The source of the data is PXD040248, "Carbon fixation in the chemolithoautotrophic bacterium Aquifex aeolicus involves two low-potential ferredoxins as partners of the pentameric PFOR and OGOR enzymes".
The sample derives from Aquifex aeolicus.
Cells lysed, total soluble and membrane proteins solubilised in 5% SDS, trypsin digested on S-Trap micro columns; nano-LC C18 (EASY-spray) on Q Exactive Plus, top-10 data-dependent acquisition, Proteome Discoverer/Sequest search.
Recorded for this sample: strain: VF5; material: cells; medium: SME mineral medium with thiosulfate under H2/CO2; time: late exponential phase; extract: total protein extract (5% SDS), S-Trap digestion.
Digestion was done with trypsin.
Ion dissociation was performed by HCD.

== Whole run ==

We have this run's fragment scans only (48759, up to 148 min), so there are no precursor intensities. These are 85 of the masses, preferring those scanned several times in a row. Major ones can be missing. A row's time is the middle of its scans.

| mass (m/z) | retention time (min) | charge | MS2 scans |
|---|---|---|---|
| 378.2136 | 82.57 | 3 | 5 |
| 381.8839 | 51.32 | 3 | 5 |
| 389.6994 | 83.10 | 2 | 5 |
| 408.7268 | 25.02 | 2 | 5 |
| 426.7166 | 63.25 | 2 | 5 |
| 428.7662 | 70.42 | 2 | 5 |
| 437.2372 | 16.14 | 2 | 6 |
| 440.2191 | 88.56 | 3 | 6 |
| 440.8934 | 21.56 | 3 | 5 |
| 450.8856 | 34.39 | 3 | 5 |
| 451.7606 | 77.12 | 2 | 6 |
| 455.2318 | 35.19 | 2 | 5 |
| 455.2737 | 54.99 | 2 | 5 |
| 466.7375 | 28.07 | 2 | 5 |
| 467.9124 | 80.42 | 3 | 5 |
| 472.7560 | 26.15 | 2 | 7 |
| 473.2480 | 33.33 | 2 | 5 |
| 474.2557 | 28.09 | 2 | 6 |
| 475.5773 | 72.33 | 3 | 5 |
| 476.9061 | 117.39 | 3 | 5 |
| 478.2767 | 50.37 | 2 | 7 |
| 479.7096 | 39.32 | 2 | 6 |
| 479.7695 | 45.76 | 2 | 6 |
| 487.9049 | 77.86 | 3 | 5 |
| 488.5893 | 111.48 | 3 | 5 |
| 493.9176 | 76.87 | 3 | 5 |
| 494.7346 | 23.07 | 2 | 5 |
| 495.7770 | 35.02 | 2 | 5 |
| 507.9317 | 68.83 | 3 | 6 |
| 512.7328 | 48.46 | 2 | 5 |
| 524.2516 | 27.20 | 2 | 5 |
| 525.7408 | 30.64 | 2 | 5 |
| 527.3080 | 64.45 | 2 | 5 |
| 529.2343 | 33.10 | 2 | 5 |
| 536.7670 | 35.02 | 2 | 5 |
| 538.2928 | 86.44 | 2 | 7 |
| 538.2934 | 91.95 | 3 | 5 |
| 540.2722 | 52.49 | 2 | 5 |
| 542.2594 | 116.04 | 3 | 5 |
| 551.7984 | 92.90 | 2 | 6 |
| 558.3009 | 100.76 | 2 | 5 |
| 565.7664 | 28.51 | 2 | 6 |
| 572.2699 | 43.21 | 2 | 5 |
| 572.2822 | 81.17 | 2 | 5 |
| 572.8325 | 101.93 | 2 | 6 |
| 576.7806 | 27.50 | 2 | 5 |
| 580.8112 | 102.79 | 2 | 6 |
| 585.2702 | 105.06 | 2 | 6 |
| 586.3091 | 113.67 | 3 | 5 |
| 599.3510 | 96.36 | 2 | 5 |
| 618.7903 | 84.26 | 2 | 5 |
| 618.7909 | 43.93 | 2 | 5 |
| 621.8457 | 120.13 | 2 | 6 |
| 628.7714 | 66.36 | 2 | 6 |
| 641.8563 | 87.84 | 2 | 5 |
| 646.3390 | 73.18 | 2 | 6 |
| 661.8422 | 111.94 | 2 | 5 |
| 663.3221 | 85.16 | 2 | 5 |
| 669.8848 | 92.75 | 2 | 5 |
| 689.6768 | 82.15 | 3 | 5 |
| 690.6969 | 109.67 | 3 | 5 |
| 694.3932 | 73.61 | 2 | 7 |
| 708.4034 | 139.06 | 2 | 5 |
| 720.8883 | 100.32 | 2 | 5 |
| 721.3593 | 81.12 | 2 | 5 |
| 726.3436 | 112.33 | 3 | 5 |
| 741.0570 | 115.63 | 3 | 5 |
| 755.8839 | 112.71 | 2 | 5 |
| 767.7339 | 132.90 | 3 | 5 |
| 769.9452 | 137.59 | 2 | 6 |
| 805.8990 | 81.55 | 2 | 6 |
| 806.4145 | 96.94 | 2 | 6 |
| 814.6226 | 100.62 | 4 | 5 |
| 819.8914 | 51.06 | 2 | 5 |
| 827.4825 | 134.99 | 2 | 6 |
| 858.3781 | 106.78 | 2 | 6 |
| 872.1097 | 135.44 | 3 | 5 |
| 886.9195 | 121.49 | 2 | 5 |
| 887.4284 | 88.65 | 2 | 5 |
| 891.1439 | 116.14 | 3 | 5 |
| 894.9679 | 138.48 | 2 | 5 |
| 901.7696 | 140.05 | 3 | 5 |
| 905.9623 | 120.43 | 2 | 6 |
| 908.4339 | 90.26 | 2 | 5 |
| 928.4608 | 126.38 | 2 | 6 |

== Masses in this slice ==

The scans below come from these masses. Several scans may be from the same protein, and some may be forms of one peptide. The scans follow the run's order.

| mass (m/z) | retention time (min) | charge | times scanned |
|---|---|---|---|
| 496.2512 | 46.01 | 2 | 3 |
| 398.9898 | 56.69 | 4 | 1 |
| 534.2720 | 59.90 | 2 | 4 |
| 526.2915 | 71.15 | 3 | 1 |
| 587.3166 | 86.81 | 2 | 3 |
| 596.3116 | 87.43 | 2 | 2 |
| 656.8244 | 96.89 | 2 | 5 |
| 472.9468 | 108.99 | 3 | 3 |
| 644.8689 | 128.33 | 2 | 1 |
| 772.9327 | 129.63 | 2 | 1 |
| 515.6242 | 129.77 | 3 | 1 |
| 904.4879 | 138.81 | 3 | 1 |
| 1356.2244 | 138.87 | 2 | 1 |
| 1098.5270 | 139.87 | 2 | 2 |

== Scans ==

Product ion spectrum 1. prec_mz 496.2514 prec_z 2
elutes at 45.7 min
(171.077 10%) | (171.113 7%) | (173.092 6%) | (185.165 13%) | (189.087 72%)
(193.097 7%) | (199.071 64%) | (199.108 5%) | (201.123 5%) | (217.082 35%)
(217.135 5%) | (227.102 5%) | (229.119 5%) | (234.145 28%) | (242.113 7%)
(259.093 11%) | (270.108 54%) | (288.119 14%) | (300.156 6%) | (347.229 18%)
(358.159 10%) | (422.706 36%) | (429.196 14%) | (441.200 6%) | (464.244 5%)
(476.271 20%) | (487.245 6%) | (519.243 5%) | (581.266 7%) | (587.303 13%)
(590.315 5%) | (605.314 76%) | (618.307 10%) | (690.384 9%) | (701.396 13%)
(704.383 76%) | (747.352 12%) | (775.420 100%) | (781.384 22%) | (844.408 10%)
Match: DTAVEELSK
Reliability: 99%
Runners-up: none found
From: Probable aspartate/prephenate aminotransferase (aspC, O67781)
Fragment matches:
| m/z | ion |
|---|---|
| 171.11 | int(AV) |
| 173.09 | int(TA) |
| 189.09 | a2+ |
| 199.07 | b2-H2O+ |
| 201.12 | int(LS) |
| 217.08 | b2+ |
| 229.12 | int(VE) |
| 234.15 | y2+ |
| 259.09 | int(EE) |
| 270.11 | b3-H2O+ |
| 288.12 | b3+ |
| 300.16 | int(AVE) |
| 347.23 | y3+ |
| 358.16 | int(VEE) |
| 429.20 | int(AVEE) |
| 476.27 | y4+ |
| 487.25 | prec-H2O++ |
| 587.30 | y5-H2O+ |
| 605.31 | y5+ |
| 704.38 | y6+ |
| 775.42 | y7+ |

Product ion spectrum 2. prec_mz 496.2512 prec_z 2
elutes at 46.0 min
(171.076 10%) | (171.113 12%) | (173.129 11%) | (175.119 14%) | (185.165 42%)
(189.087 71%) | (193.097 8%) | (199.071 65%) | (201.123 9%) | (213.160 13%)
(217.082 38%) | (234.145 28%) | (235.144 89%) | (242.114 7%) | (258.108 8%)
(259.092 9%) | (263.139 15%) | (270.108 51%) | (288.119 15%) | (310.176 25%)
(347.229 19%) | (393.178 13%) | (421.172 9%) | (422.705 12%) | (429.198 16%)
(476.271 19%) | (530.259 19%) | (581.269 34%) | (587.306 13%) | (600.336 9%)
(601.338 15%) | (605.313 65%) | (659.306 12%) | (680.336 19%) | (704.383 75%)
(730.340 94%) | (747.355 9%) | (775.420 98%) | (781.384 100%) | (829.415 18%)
Same precursor as scan 1 and at about the same time. Recurring here: that scan's b2+, b3+, y2+, y3+, y4+, y5+, y6+ and y7+.
Match: DTAVEELSK
Reliability: 99%
Runners-up: none found
From: Probable aspartate/prephenate aminotransferase (aspC, O67781)
Fragment matches:
| m/z | ion |
|---|---|
| 171.11 | int(AV) |
| 173.13 | int(LS-CO) |
| 189.09 | a2+ |
| 199.07 | b2-H2O+ |
| 201.12 | int(LS) |
| 217.08 | b2+ |
| 234.15 | y2+ |
| 259.09 | int(EE) |
| 270.11 | b3-H2O+ |
| 288.12 | b3+ |
| 347.23 | y3+ |
| 429.20 | int(AVEE) |
| 476.27 | y4+ |
| 587.31 | y5-H2O+ |
| 605.31 | y5+ |
| 704.38 | y6+ |
| 775.42 | y7+ |

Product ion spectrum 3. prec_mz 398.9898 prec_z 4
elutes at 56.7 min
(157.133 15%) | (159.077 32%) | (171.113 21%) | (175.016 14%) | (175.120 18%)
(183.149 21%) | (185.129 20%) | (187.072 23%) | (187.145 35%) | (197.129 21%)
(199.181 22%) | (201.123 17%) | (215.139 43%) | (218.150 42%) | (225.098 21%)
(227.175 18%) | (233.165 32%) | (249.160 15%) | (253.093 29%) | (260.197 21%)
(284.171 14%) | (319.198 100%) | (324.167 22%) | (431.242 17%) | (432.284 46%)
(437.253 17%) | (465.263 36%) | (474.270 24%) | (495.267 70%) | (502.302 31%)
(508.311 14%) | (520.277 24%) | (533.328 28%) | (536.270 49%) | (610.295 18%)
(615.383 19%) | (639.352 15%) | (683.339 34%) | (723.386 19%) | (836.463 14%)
Match: VSHLKPSPTLTITAK
Reliability: 99%
Runners-up: none found
From: Probable aspartate/prephenate aminotransferase (aspC, O67781)
Fragment matches:
| m/z | ion |
|---|---|
| 201.12 | y2-NH3+ |
| 218.15 | y2+ |
| 319.20 | y3+ |
| 324.17 | b3+ |
| 432.28 | y4+ |
| 437.25 | b4+ |
| 465.26 | b9-H2O++ |
| 474.27 | b9++ |
| 533.33 | y5+ |

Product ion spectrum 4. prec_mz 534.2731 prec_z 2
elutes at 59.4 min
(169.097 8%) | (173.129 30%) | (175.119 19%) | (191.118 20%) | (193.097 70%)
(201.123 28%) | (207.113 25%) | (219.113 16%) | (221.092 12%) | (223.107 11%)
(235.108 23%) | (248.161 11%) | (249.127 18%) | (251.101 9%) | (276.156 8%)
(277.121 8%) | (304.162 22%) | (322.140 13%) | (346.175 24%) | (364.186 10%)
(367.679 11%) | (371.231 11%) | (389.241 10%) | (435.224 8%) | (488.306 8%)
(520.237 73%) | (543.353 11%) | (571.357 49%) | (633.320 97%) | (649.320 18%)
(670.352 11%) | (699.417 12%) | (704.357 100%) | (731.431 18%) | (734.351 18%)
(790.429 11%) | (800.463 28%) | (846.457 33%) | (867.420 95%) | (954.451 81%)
Match: LSYALSEER
Reliability: 99%
Runners-up: none found
From: Probable aspartate/prephenate aminotransferase (aspC, O67781)
Fragment matches:
| m/z | ion |
|---|---|
| 173.13 | a2+ |
| 175.12 | y1+ |
| 201.12 | b2+ |
| 207.11 | int(YA-CO) |
| 223.11 | int(SY-CO) |
| 235.11 | int(YA) |
| 251.10 | int(SY) |
| 304.16 | y2+ |
| 322.14 | int(SYA) |
| 346.18 | b3-H2O+ |
| 364.19 | b3+ |
| 435.22 | b4+ |
| 520.24 | y4+ |
| 633.32 | y5+ |
| 704.36 | y6+ |
| 867.42 | y7+ |
| 954.45 | y8+ |

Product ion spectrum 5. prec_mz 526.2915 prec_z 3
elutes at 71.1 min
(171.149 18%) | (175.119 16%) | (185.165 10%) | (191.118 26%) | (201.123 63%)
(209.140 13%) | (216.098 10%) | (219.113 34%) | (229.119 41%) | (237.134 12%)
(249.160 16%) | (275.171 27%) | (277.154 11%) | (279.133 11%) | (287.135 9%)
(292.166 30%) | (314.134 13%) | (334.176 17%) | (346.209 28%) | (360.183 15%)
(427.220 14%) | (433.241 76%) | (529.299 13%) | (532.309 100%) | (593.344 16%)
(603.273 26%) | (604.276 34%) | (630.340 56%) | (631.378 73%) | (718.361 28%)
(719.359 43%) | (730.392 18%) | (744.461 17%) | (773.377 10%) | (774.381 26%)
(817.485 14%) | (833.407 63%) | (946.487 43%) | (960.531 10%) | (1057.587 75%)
Match: VEYKPSEIVVSAGAK
Reliability: 99%
Runners-up: none found
From: Probable aspartate/prephenate aminotransferase (aspC, O67781)
Fragment matches:
| m/z | ion |
|---|---|
| 201.12 | a2+ |
| 216.10 | int(SAG) |
| 229.12 | b2+ |
| 275.17 | y3+ |
| 287.14 | int(SAGA) |
| 292.17 | int(YK) |
| 314.13 | int(PSE) |
| 346.21 | y4+ |
| 427.22 | int(PSEI) |
| 433.24 | y5+ |
| 529.30 | y11++ |
| 532.31 | y6+ |
| 593.34 | y12++ |
| 631.38 | y7+ |
| 730.39 | y14-H2O++ |
| 744.46 | y8+ |
| 833.41 | b7+ |
| 946.49 | b8+ |
| 960.53 | y10+ |
| 1057.59 | y11+ |

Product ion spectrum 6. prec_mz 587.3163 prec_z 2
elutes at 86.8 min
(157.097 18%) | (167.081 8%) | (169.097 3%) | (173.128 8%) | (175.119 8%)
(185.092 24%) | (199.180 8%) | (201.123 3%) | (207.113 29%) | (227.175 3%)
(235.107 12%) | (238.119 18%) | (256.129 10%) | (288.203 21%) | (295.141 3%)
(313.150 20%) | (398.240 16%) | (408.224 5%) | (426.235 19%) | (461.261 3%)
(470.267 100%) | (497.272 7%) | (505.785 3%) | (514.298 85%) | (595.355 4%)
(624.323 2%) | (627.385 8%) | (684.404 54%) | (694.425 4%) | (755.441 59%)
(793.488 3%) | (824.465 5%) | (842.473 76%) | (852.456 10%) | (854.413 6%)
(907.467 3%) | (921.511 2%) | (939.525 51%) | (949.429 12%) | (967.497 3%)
Match: YAPSAGIPELR
Reliability: 99%
Runners-up: none found
From: Probable aspartate/prephenate aminotransferase (aspC, O67781)
Fragment matches:
| m/z | ion |
|---|---|
| 157.10 | int(PS-CO) |
| 167.08 | int(PS-H2O) |
| 169.10 | int(AP) |
| 175.12 | y1+ |
| 185.09 | int(PS) |
| 207.11 | a2+ |
| 235.11 | b2+ |
| 238.12 | int(APS-H2O) |
| 256.13 | int(APS) |
| 288.20 | y2+ |
| 313.15 | int(PSAG) |
| 426.24 | int(PSAGI) |
| 461.26 | y9-H2O++ |
| 470.27 | y9++ |
| 497.27 | y4-NH3+ |
| 505.79 | y10++ |
| 514.30 | y4+ |
| 627.39 | y5+ |
| 684.40 | y6+ |
| 755.44 | y7+ |
| 824.47 | y8-H2O+ |
| 842.47 | y8+ |
| 921.51 | y9-H2O+ |
| 939.53 | y9+ |

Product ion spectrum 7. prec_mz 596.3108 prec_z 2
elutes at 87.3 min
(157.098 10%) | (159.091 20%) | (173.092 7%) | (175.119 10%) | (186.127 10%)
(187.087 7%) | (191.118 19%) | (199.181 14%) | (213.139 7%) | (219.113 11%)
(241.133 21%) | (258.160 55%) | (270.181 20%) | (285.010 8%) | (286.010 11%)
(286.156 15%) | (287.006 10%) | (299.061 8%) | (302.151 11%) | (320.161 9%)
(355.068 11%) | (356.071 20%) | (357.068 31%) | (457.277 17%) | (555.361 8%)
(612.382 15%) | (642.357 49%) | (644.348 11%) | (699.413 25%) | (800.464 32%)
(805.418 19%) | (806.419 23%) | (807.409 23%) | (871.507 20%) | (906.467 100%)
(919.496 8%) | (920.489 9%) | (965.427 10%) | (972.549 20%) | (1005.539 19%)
Match: WVTYPEQIR
Reliability: 99%
Runners-up: none found
From: Probable aspartate/prephenate aminotransferase (aspC, O67781)
Fragment matches:
| m/z | ion |
|---|---|
| 159.09 | immonium W |
| 175.12 | y1+ |
| 258.16 | a2+ |
| 286.16 | b2+ |
| 642.36 | y5+ |
| 805.42 | y6+ |
| 906.47 | y7+ |
| 1005.54 | y8+ |

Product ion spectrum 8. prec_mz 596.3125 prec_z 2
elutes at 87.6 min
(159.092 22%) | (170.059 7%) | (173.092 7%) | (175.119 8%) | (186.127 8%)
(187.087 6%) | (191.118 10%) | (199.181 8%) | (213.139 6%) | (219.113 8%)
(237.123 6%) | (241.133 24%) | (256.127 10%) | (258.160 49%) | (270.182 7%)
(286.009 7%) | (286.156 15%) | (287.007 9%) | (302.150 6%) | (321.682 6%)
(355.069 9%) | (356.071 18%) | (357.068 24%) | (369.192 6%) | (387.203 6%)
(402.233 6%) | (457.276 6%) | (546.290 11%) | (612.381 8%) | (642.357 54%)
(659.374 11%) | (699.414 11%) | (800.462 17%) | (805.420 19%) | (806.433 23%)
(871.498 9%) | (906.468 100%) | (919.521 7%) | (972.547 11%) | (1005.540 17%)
Same precursor as scan 7 and at about the same time. The peaks in common include that scan's b2+, y1+, y5+, y6+, y7+ and y8+.
Match: WVTYPEQIR
Reliability: 99%
Runners-up: none found
From: Probable aspartate/prephenate aminotransferase (aspC, O67781)
Fragment matches:
| m/z | ion |
|---|---|
| 159.09 | immonium W |
| 175.12 | y1+ |
| 258.16 | a2+ |
| 286.16 | b2+ |
| 321.68 | y5++ |
| 369.19 | b3-H2O+ |
| 387.20 | b3+ |
| 642.36 | y5+ |
| 805.42 | y6+ |
| 906.47 | y7+ |
| 1005.54 | y8+ |

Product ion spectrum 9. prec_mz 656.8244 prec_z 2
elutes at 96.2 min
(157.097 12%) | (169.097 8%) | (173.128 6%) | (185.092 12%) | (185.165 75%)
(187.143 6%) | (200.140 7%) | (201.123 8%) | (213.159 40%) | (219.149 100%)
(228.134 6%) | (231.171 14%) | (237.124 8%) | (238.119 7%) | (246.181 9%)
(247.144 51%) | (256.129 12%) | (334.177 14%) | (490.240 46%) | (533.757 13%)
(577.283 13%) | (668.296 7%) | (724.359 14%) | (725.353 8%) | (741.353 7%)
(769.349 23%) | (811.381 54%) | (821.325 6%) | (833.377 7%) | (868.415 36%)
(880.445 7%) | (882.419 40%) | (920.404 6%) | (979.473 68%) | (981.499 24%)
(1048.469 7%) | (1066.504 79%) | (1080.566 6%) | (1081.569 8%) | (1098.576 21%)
Match: FVSPASFSDEVK
Reliability: 99%
Runners-up: none found
From: Probable aspartate/prephenate aminotransferase (aspC, O67781)
Fragment matches:
| m/z | ion |
|---|---|
| 157.10 | int(SP-CO) |
| 169.10 | int(PA) |
| 185.09 | int(SP) |
| 219.15 | a2+ |
| 238.12 | int(SPA-H2O) |
| 246.18 | y2+ |
| 247.14 | b2+ |
| 256.13 | int(SPA) |
| 334.18 | b3+ |
| 490.24 | y9++ |
| 533.76 | y10++ |
| 577.28 | y5+ |
| 811.38 | y7+ |
| 882.42 | y8+ |
| 979.47 | y9+ |
| 1066.50 | y10+ |

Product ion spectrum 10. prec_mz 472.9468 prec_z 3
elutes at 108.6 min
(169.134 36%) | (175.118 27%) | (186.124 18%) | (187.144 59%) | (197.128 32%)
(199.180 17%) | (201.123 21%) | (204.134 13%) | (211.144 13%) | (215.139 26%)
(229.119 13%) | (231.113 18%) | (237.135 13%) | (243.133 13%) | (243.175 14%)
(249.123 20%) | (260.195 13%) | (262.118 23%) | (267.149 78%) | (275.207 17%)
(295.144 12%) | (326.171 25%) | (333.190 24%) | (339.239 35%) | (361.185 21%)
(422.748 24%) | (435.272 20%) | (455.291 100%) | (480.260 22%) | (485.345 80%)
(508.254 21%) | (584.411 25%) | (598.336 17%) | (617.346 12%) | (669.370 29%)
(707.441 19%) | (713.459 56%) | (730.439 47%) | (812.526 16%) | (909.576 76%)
Match: FFGGVPVEVPLKK
Reliability: 99%
Runners-up: none found
From: Probable aspartate/prephenate aminotransferase (aspC, O67781)
Fragment matches:
| m/z | ion |
|---|---|
| 169.13 | int(VP-CO) |
| 197.13 | int(VP) |
| 201.12 | int(VE-CO) |
| 211.14 | int(PL) |
| 229.12 | int(VE) |
| 243.18 | y4++ |
| 262.12 | int(FGG) |
| 267.15 | a2+ |
| 275.21 | y2+ |
| 295.14 | b2+ |
| 326.17 | int(PVE) |
| 339.24 | int(PLK) |
| 361.19 | int(FGGV) |
| 455.29 | y8++ |
| 480.26 | a5+ |
| 485.35 | y4+ |
| 508.25 | b5+ |
| 584.41 | y5+ |
| 713.46 | y6+ |
| 812.53 | y7+ |
| 909.58 | y8+ |

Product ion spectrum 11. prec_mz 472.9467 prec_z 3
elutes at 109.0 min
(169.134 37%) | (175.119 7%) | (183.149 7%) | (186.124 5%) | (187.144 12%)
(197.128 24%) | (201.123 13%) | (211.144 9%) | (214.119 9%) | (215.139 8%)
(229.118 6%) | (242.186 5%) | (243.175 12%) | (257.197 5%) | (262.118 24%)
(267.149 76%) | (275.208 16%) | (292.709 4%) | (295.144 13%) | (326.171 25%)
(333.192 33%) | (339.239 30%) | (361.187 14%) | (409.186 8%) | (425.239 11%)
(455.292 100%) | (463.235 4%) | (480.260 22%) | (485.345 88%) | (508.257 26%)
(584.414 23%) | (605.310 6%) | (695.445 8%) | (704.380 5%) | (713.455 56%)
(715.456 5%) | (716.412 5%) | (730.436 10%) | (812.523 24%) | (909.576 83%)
The same precursor as scan 10 and at about the same time. Shared peaks include scan 10's y2+, y4+, y4++, y5+, y6+, y7+, y8+ and y8++.
Match: FFGGVPVEVPLKK
Reliability: 99%
Runners-up: none found
From: Probable aspartate/prephenate aminotransferase (aspC, O67781)
Fragment matches:
| m/z | ion |
|---|---|
| 169.13 | int(VP-CO) |
| 183.15 | int(PL-CO) |
| 197.13 | int(VP) |
| 201.12 | int(VE-CO) |
| 211.14 | int(PL) |
| 214.12 | int(GGV) |
| 229.12 | int(VE) |
| 242.19 | int(LK) |
| 243.18 | y4++ |
| 257.20 | y2-H2O+ |
| 262.12 | int(FGG) |
| 267.15 | a2+ |
| 275.21 | y2+ |
| 292.71 | y5++ |
| 295.14 | b2+ |
| 326.17 | int(PVE) |
| 339.24 | int(PLK) |
| 361.19 | int(FGGV) |
| 409.19 | b4+ |
| 425.24 | int(VPVE) |
| 455.29 | y8++ |
| 480.26 | a5+ |
| 485.35 | y4+ |
| 508.26 | b5+ |
| 584.41 | y5+ |
| 605.31 | b6+ |
| 695.45 | y6-H2O+ |
| 704.38 | b7+ |
| 713.46 | y6+ |
| 812.52 | y7+ |
| 909.58 | y8+ |

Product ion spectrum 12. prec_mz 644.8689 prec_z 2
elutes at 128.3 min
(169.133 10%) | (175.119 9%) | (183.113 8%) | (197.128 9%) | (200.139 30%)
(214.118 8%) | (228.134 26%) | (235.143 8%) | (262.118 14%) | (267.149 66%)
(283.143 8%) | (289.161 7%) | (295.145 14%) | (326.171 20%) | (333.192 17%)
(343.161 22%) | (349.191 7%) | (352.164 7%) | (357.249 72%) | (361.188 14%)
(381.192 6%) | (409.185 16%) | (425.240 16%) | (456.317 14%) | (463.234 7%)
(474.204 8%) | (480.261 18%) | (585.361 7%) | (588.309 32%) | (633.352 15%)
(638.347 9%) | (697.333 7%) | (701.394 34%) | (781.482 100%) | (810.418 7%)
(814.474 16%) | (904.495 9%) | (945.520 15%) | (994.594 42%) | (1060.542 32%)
Against scan 11, this peptide measures about 128.10 Da lighter. Shared peaks include scan 11's b2+ and b4+. Moved by the same mass: that scan's y4+ to 357.25 (y3+ here), y5+ to 456.32 (y4+ here), y6+ to 585.36 (y5+ here), y8+ to 781.48 (y7+ here).
Match: FFGGVPVEVPLK
Reliability: 99%
Runners-up: none found
From: Probable aspartate/prephenate aminotransferase (aspC, O67781)
Fragment matches:
| m/z | ion |
|---|---|
| 169.13 | int(VP-CO) |
| 197.13 | int(VP) |
| 214.12 | int(GGV) |
| 262.12 | int(FGG) |
| 267.15 | a2+ |
| 295.15 | b2+ |
| 326.17 | int(PVE) |
| 352.16 | b3+ |
| 357.25 | y3+ |
| 361.19 | int(FGGV) |
| 381.19 | a4+ |
| 409.19 | b4+ |
| 425.24 | int(VPVE) |
| 456.32 | y4+ |
| 585.36 | y5+ |
| 781.48 | y7+ |
| 994.59 | y10+ |
Probably mixed in: NLDMILGLENR, charge 2, m/z 644.34; its peaks: y1+ 175.12, b2+ 228.13, y2+ 289.16, b3+ 343.16, b4+ 474.20, y5+ 588.31, y6+ 701.39, y7+ 814.47, y8+ 945.52, y9+ 1060.54

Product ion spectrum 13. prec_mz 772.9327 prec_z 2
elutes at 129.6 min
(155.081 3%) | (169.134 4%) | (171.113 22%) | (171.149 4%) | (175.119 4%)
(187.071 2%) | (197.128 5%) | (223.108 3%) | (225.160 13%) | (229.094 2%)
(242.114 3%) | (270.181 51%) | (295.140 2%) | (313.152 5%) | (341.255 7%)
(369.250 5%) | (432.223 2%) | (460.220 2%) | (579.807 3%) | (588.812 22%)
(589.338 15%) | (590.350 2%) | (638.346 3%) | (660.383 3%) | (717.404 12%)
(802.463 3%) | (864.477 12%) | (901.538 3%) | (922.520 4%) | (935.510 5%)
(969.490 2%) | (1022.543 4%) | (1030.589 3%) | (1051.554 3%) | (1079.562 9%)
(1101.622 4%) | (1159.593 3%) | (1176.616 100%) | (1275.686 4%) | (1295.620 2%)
Match: VAVVPGSAFGAPGFLR
Reliability: 99%
Runners-up: none found
From: Probable aspartate/prephenate aminotransferase (aspC, O67781)
Fragment matches:
| m/z | ion |
|---|---|
| 155.08 | int(PG) |
| 169.13 | int(VP-CO) |
| 171.11 | b2+ |
| 175.12 | y1+ |
| 197.13 | int(VP) |
| 242.11 | int(PGS) |
| 270.18 | b3+ |
| 313.15 | int(PGSA) |
| 341.26 | a4+ |
| 369.25 | b4+ |
| 460.22 | int(PGSAF) |
| 579.81 | y12-H2O++ |
| 588.81 | y12++ |
| 638.35 | y13++ |
| 660.38 | y6+ |
| 717.40 | y7+ |
| 864.48 | y8+ |
| 935.51 | y9+ |
| 1022.54 | y10+ |
| 1079.56 | y11+ |
| 1159.59 | y12-NH3+ |
| 1176.62 | y12+ |
| 1275.69 | y13+ |

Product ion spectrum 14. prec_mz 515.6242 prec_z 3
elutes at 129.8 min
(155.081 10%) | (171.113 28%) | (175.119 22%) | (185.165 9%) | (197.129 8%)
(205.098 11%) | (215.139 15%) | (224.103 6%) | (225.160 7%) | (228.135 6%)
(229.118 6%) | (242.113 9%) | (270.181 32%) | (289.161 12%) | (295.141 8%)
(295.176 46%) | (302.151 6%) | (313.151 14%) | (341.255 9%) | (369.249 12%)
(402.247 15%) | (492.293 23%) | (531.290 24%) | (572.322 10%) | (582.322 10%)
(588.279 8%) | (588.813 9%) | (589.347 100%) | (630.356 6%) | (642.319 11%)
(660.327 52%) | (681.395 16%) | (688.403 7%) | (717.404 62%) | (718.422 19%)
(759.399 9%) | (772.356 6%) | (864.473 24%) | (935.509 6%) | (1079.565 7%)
Same neutral mass as scan 13, in a different charge state and at about the same time. Recurring here: scan 13's b3+, b4+, y1+, y7+, y8+, y9+, y11+ and y12++.
Match: VAVVPGSAFGAPGFLR
Reliability: 99%
Runners-up: none found
From: Probable aspartate/prephenate aminotransferase (aspC, O67781)
Fragment matches:
| m/z | ion |
|---|---|
| 155.08 | int(PG) |
| 171.11 | b2+ |
| 175.12 | y1+ |
| 197.13 | int(VP) |
| 205.10 | int(FG) |
| 224.10 | int(PGS-H2O) |
| 242.11 | int(PGS) |
| 270.18 | b3+ |
| 295.18 | y5++ |
| 302.15 | int(PGF) |
| 313.15 | int(PGSA) |
| 341.26 | a4+ |
| 369.25 | b4+ |
| 492.29 | y4+ |
| 572.32 | y5-NH3+ |
| 588.81 | y12++ |
| 589.35 | y5+ |
| 681.40 | b8+ |
| 717.40 | y7+ |
| 864.47 | y8+ |
| 935.51 | y9+ |
| 1079.57 | y11+ |
Probably mixed in: VLNFEDAVEEINR, charge 3, m/z 516.59; its peaks: y2+ 289.16, y3+ 402.25, y4+ 531.29, y5+ 660.33, y6+ 759.40

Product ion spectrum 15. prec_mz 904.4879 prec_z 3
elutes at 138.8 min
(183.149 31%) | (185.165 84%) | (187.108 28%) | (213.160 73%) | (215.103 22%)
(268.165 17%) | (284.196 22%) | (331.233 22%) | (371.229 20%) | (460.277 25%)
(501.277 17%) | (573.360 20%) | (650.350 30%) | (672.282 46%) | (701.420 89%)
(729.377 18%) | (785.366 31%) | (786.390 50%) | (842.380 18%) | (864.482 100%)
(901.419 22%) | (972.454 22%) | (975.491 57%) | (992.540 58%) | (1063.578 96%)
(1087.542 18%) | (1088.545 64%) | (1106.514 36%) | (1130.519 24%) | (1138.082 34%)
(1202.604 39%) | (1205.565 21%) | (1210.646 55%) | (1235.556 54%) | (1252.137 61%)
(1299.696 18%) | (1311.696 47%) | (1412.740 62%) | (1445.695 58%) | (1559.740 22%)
Match: VIASLNSQSVSNVTTFAQYGALEALK
Reliability: 90%
Runners-up: none found
From: Probable aspartate/prephenate aminotransferase (aspC, O67781)
Fragment matches:
| m/z | ion |
|---|---|
| 185.17 | a2+ |
| 187.11 | int(SV) |
| 213.16 | b2+ |
| 284.20 | b3+ |
| 331.23 | y3+ |
| 371.23 | b4+ |
| 460.28 | y4+ |
| 573.36 | y5+ |
| 701.42 | y7+ |
| 864.48 | y8+ |
| 992.54 | y9+ |
| 1063.58 | y10+ |
| 1210.65 | y11+ |
| 1299.70 | b13+ |
| 1311.70 | y12+ |
| 1412.74 | y13+ |

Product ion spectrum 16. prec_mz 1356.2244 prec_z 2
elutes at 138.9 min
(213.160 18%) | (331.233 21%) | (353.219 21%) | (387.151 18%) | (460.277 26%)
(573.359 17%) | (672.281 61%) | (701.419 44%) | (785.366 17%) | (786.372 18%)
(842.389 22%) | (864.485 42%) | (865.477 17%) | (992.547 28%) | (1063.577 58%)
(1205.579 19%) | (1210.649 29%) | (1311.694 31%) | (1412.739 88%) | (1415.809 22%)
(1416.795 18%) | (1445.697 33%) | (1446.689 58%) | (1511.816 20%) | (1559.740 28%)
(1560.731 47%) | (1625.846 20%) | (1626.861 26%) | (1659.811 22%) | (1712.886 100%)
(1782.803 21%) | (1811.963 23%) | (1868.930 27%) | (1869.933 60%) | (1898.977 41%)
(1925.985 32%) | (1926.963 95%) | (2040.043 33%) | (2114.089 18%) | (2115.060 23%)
Same neutral mass as scan 15, in a different charge state and at about the same time. Shared peaks include scan 15's y5+, y7+, y8+, y9+, y10+, y11+, y12+ and y13+.
Match: VIASLNSQSVSNVTTFAQYGALEALK
Reliability: 90%
Runners-up: none found
From: Probable aspartate/prephenate aminotransferase (aspC, O67781)
Fragment matches:
| m/z | ion |
|---|---|
| 213.16 | b2+ |
| 331.23 | y3+ |
| 353.22 | b4-H2O+ |
| 460.28 | y4+ |
| 573.36 | y5+ |
| 701.42 | y7+ |
| 864.49 | y8+ |
| 992.55 | y9+ |
| 1063.58 | y10+ |
| 1210.65 | y11+ |
| 1311.69 | y12+ |
| 1412.74 | y13+ |
| 1511.82 | y14+ |
| 1625.85 | y15+ |
| 1626.86 | y15+ iso1 |
| 1712.89 | y16+ |
| 1811.96 | y17+ |
| 1898.98 | y18+ |
| 2114.09 | y20+ |

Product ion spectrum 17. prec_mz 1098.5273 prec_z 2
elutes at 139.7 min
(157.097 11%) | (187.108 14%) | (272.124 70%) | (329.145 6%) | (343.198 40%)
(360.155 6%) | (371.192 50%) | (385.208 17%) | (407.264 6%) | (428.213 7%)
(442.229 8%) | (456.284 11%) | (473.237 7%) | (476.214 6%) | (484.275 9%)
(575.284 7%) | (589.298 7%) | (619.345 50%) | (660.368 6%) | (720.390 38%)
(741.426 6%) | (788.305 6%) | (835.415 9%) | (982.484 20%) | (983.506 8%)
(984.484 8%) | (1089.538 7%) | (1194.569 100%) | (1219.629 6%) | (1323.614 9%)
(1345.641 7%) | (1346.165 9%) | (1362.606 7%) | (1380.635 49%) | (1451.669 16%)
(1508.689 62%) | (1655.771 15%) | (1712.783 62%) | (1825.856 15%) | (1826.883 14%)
Match: GVDVIGFGAGEPDFDTPDFIK
Reliability: 99%
Runners-up: none found
From: Probable aspartate/prephenate aminotransferase (aspC, O67781)
Fragment matches:
| m/z | ion |
|---|---|
| 157.10 | b2+ |
| 272.12 | b3+ |
| 343.20 | a4+ |
| 360.16 | int(PDF) |
| 371.19 | b4+ |
| 385.21 | int(DVIG) |
| 407.26 | y3+ |
| 456.28 | a5+ |
| 473.24 | int(PDFI) |
| 484.28 | b5+ |
| 619.35 | y5+ |
| 720.39 | y6+ |
| 835.42 | y7+ |
| 982.48 | y8+ |
| 984.48 | b11-H2O+ |
| 1089.54 | prec-H2O++ |
| 1194.57 | y10+ |
| 1323.61 | y11+ |
| 1362.61 | y12-H2O+ |
| 1380.64 | y12+ |
| 1451.67 | y13+ |
| 1508.69 | y14+ |
| 1655.77 | y15+ |
| 1712.78 | y16+ |
| 1825.86 | y17+ |

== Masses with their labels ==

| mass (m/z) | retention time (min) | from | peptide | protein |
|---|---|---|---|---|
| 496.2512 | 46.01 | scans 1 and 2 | DTAVEELSK | aspC |
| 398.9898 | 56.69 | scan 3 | VSHLKPSPTLTITAK | aspC |
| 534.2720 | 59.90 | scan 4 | LSYALSEER | aspC |
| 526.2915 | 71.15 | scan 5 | VEYKPSEIVVSAGAK | aspC |
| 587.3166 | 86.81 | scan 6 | YAPSAGIPELR | aspC |
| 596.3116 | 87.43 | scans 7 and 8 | WVTYPEQIR | aspC |
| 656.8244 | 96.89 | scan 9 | FVSPASFSDEVK | aspC |
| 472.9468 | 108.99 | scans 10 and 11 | FFGGVPVEVPLKK | aspC |
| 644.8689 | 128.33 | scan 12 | FFGGVPVEVPLK | aspC |
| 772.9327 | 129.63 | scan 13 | VAVVPGSAFGAPGFLR | aspC |
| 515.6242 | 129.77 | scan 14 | VAVVPGSAFGAPGFLR | aspC |
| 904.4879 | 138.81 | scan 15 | VIASLNSQSVSNVTTFAQYGALEALK | aspC |
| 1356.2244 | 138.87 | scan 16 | VIASLNSQSVSNVTTFAQYGALEALK | aspC |
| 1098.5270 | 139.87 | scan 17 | GVDVIGFGAGEPDFDTPDFIK | aspC |

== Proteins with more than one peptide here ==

- Scans 1, 2, 3, 4, 5, 6, 7, 8, 9, 10, 11, 12, 13, 14, 15, 16 and 17: 12 peptides of Probable aspartate/prephenate aminotransferase (aspC, O67781). These scans cover residues 9-23, 31-51, 65-75, 88-102, 126-147, 217-228, 260-285, 305-313 and 355-379 of its 394 residues.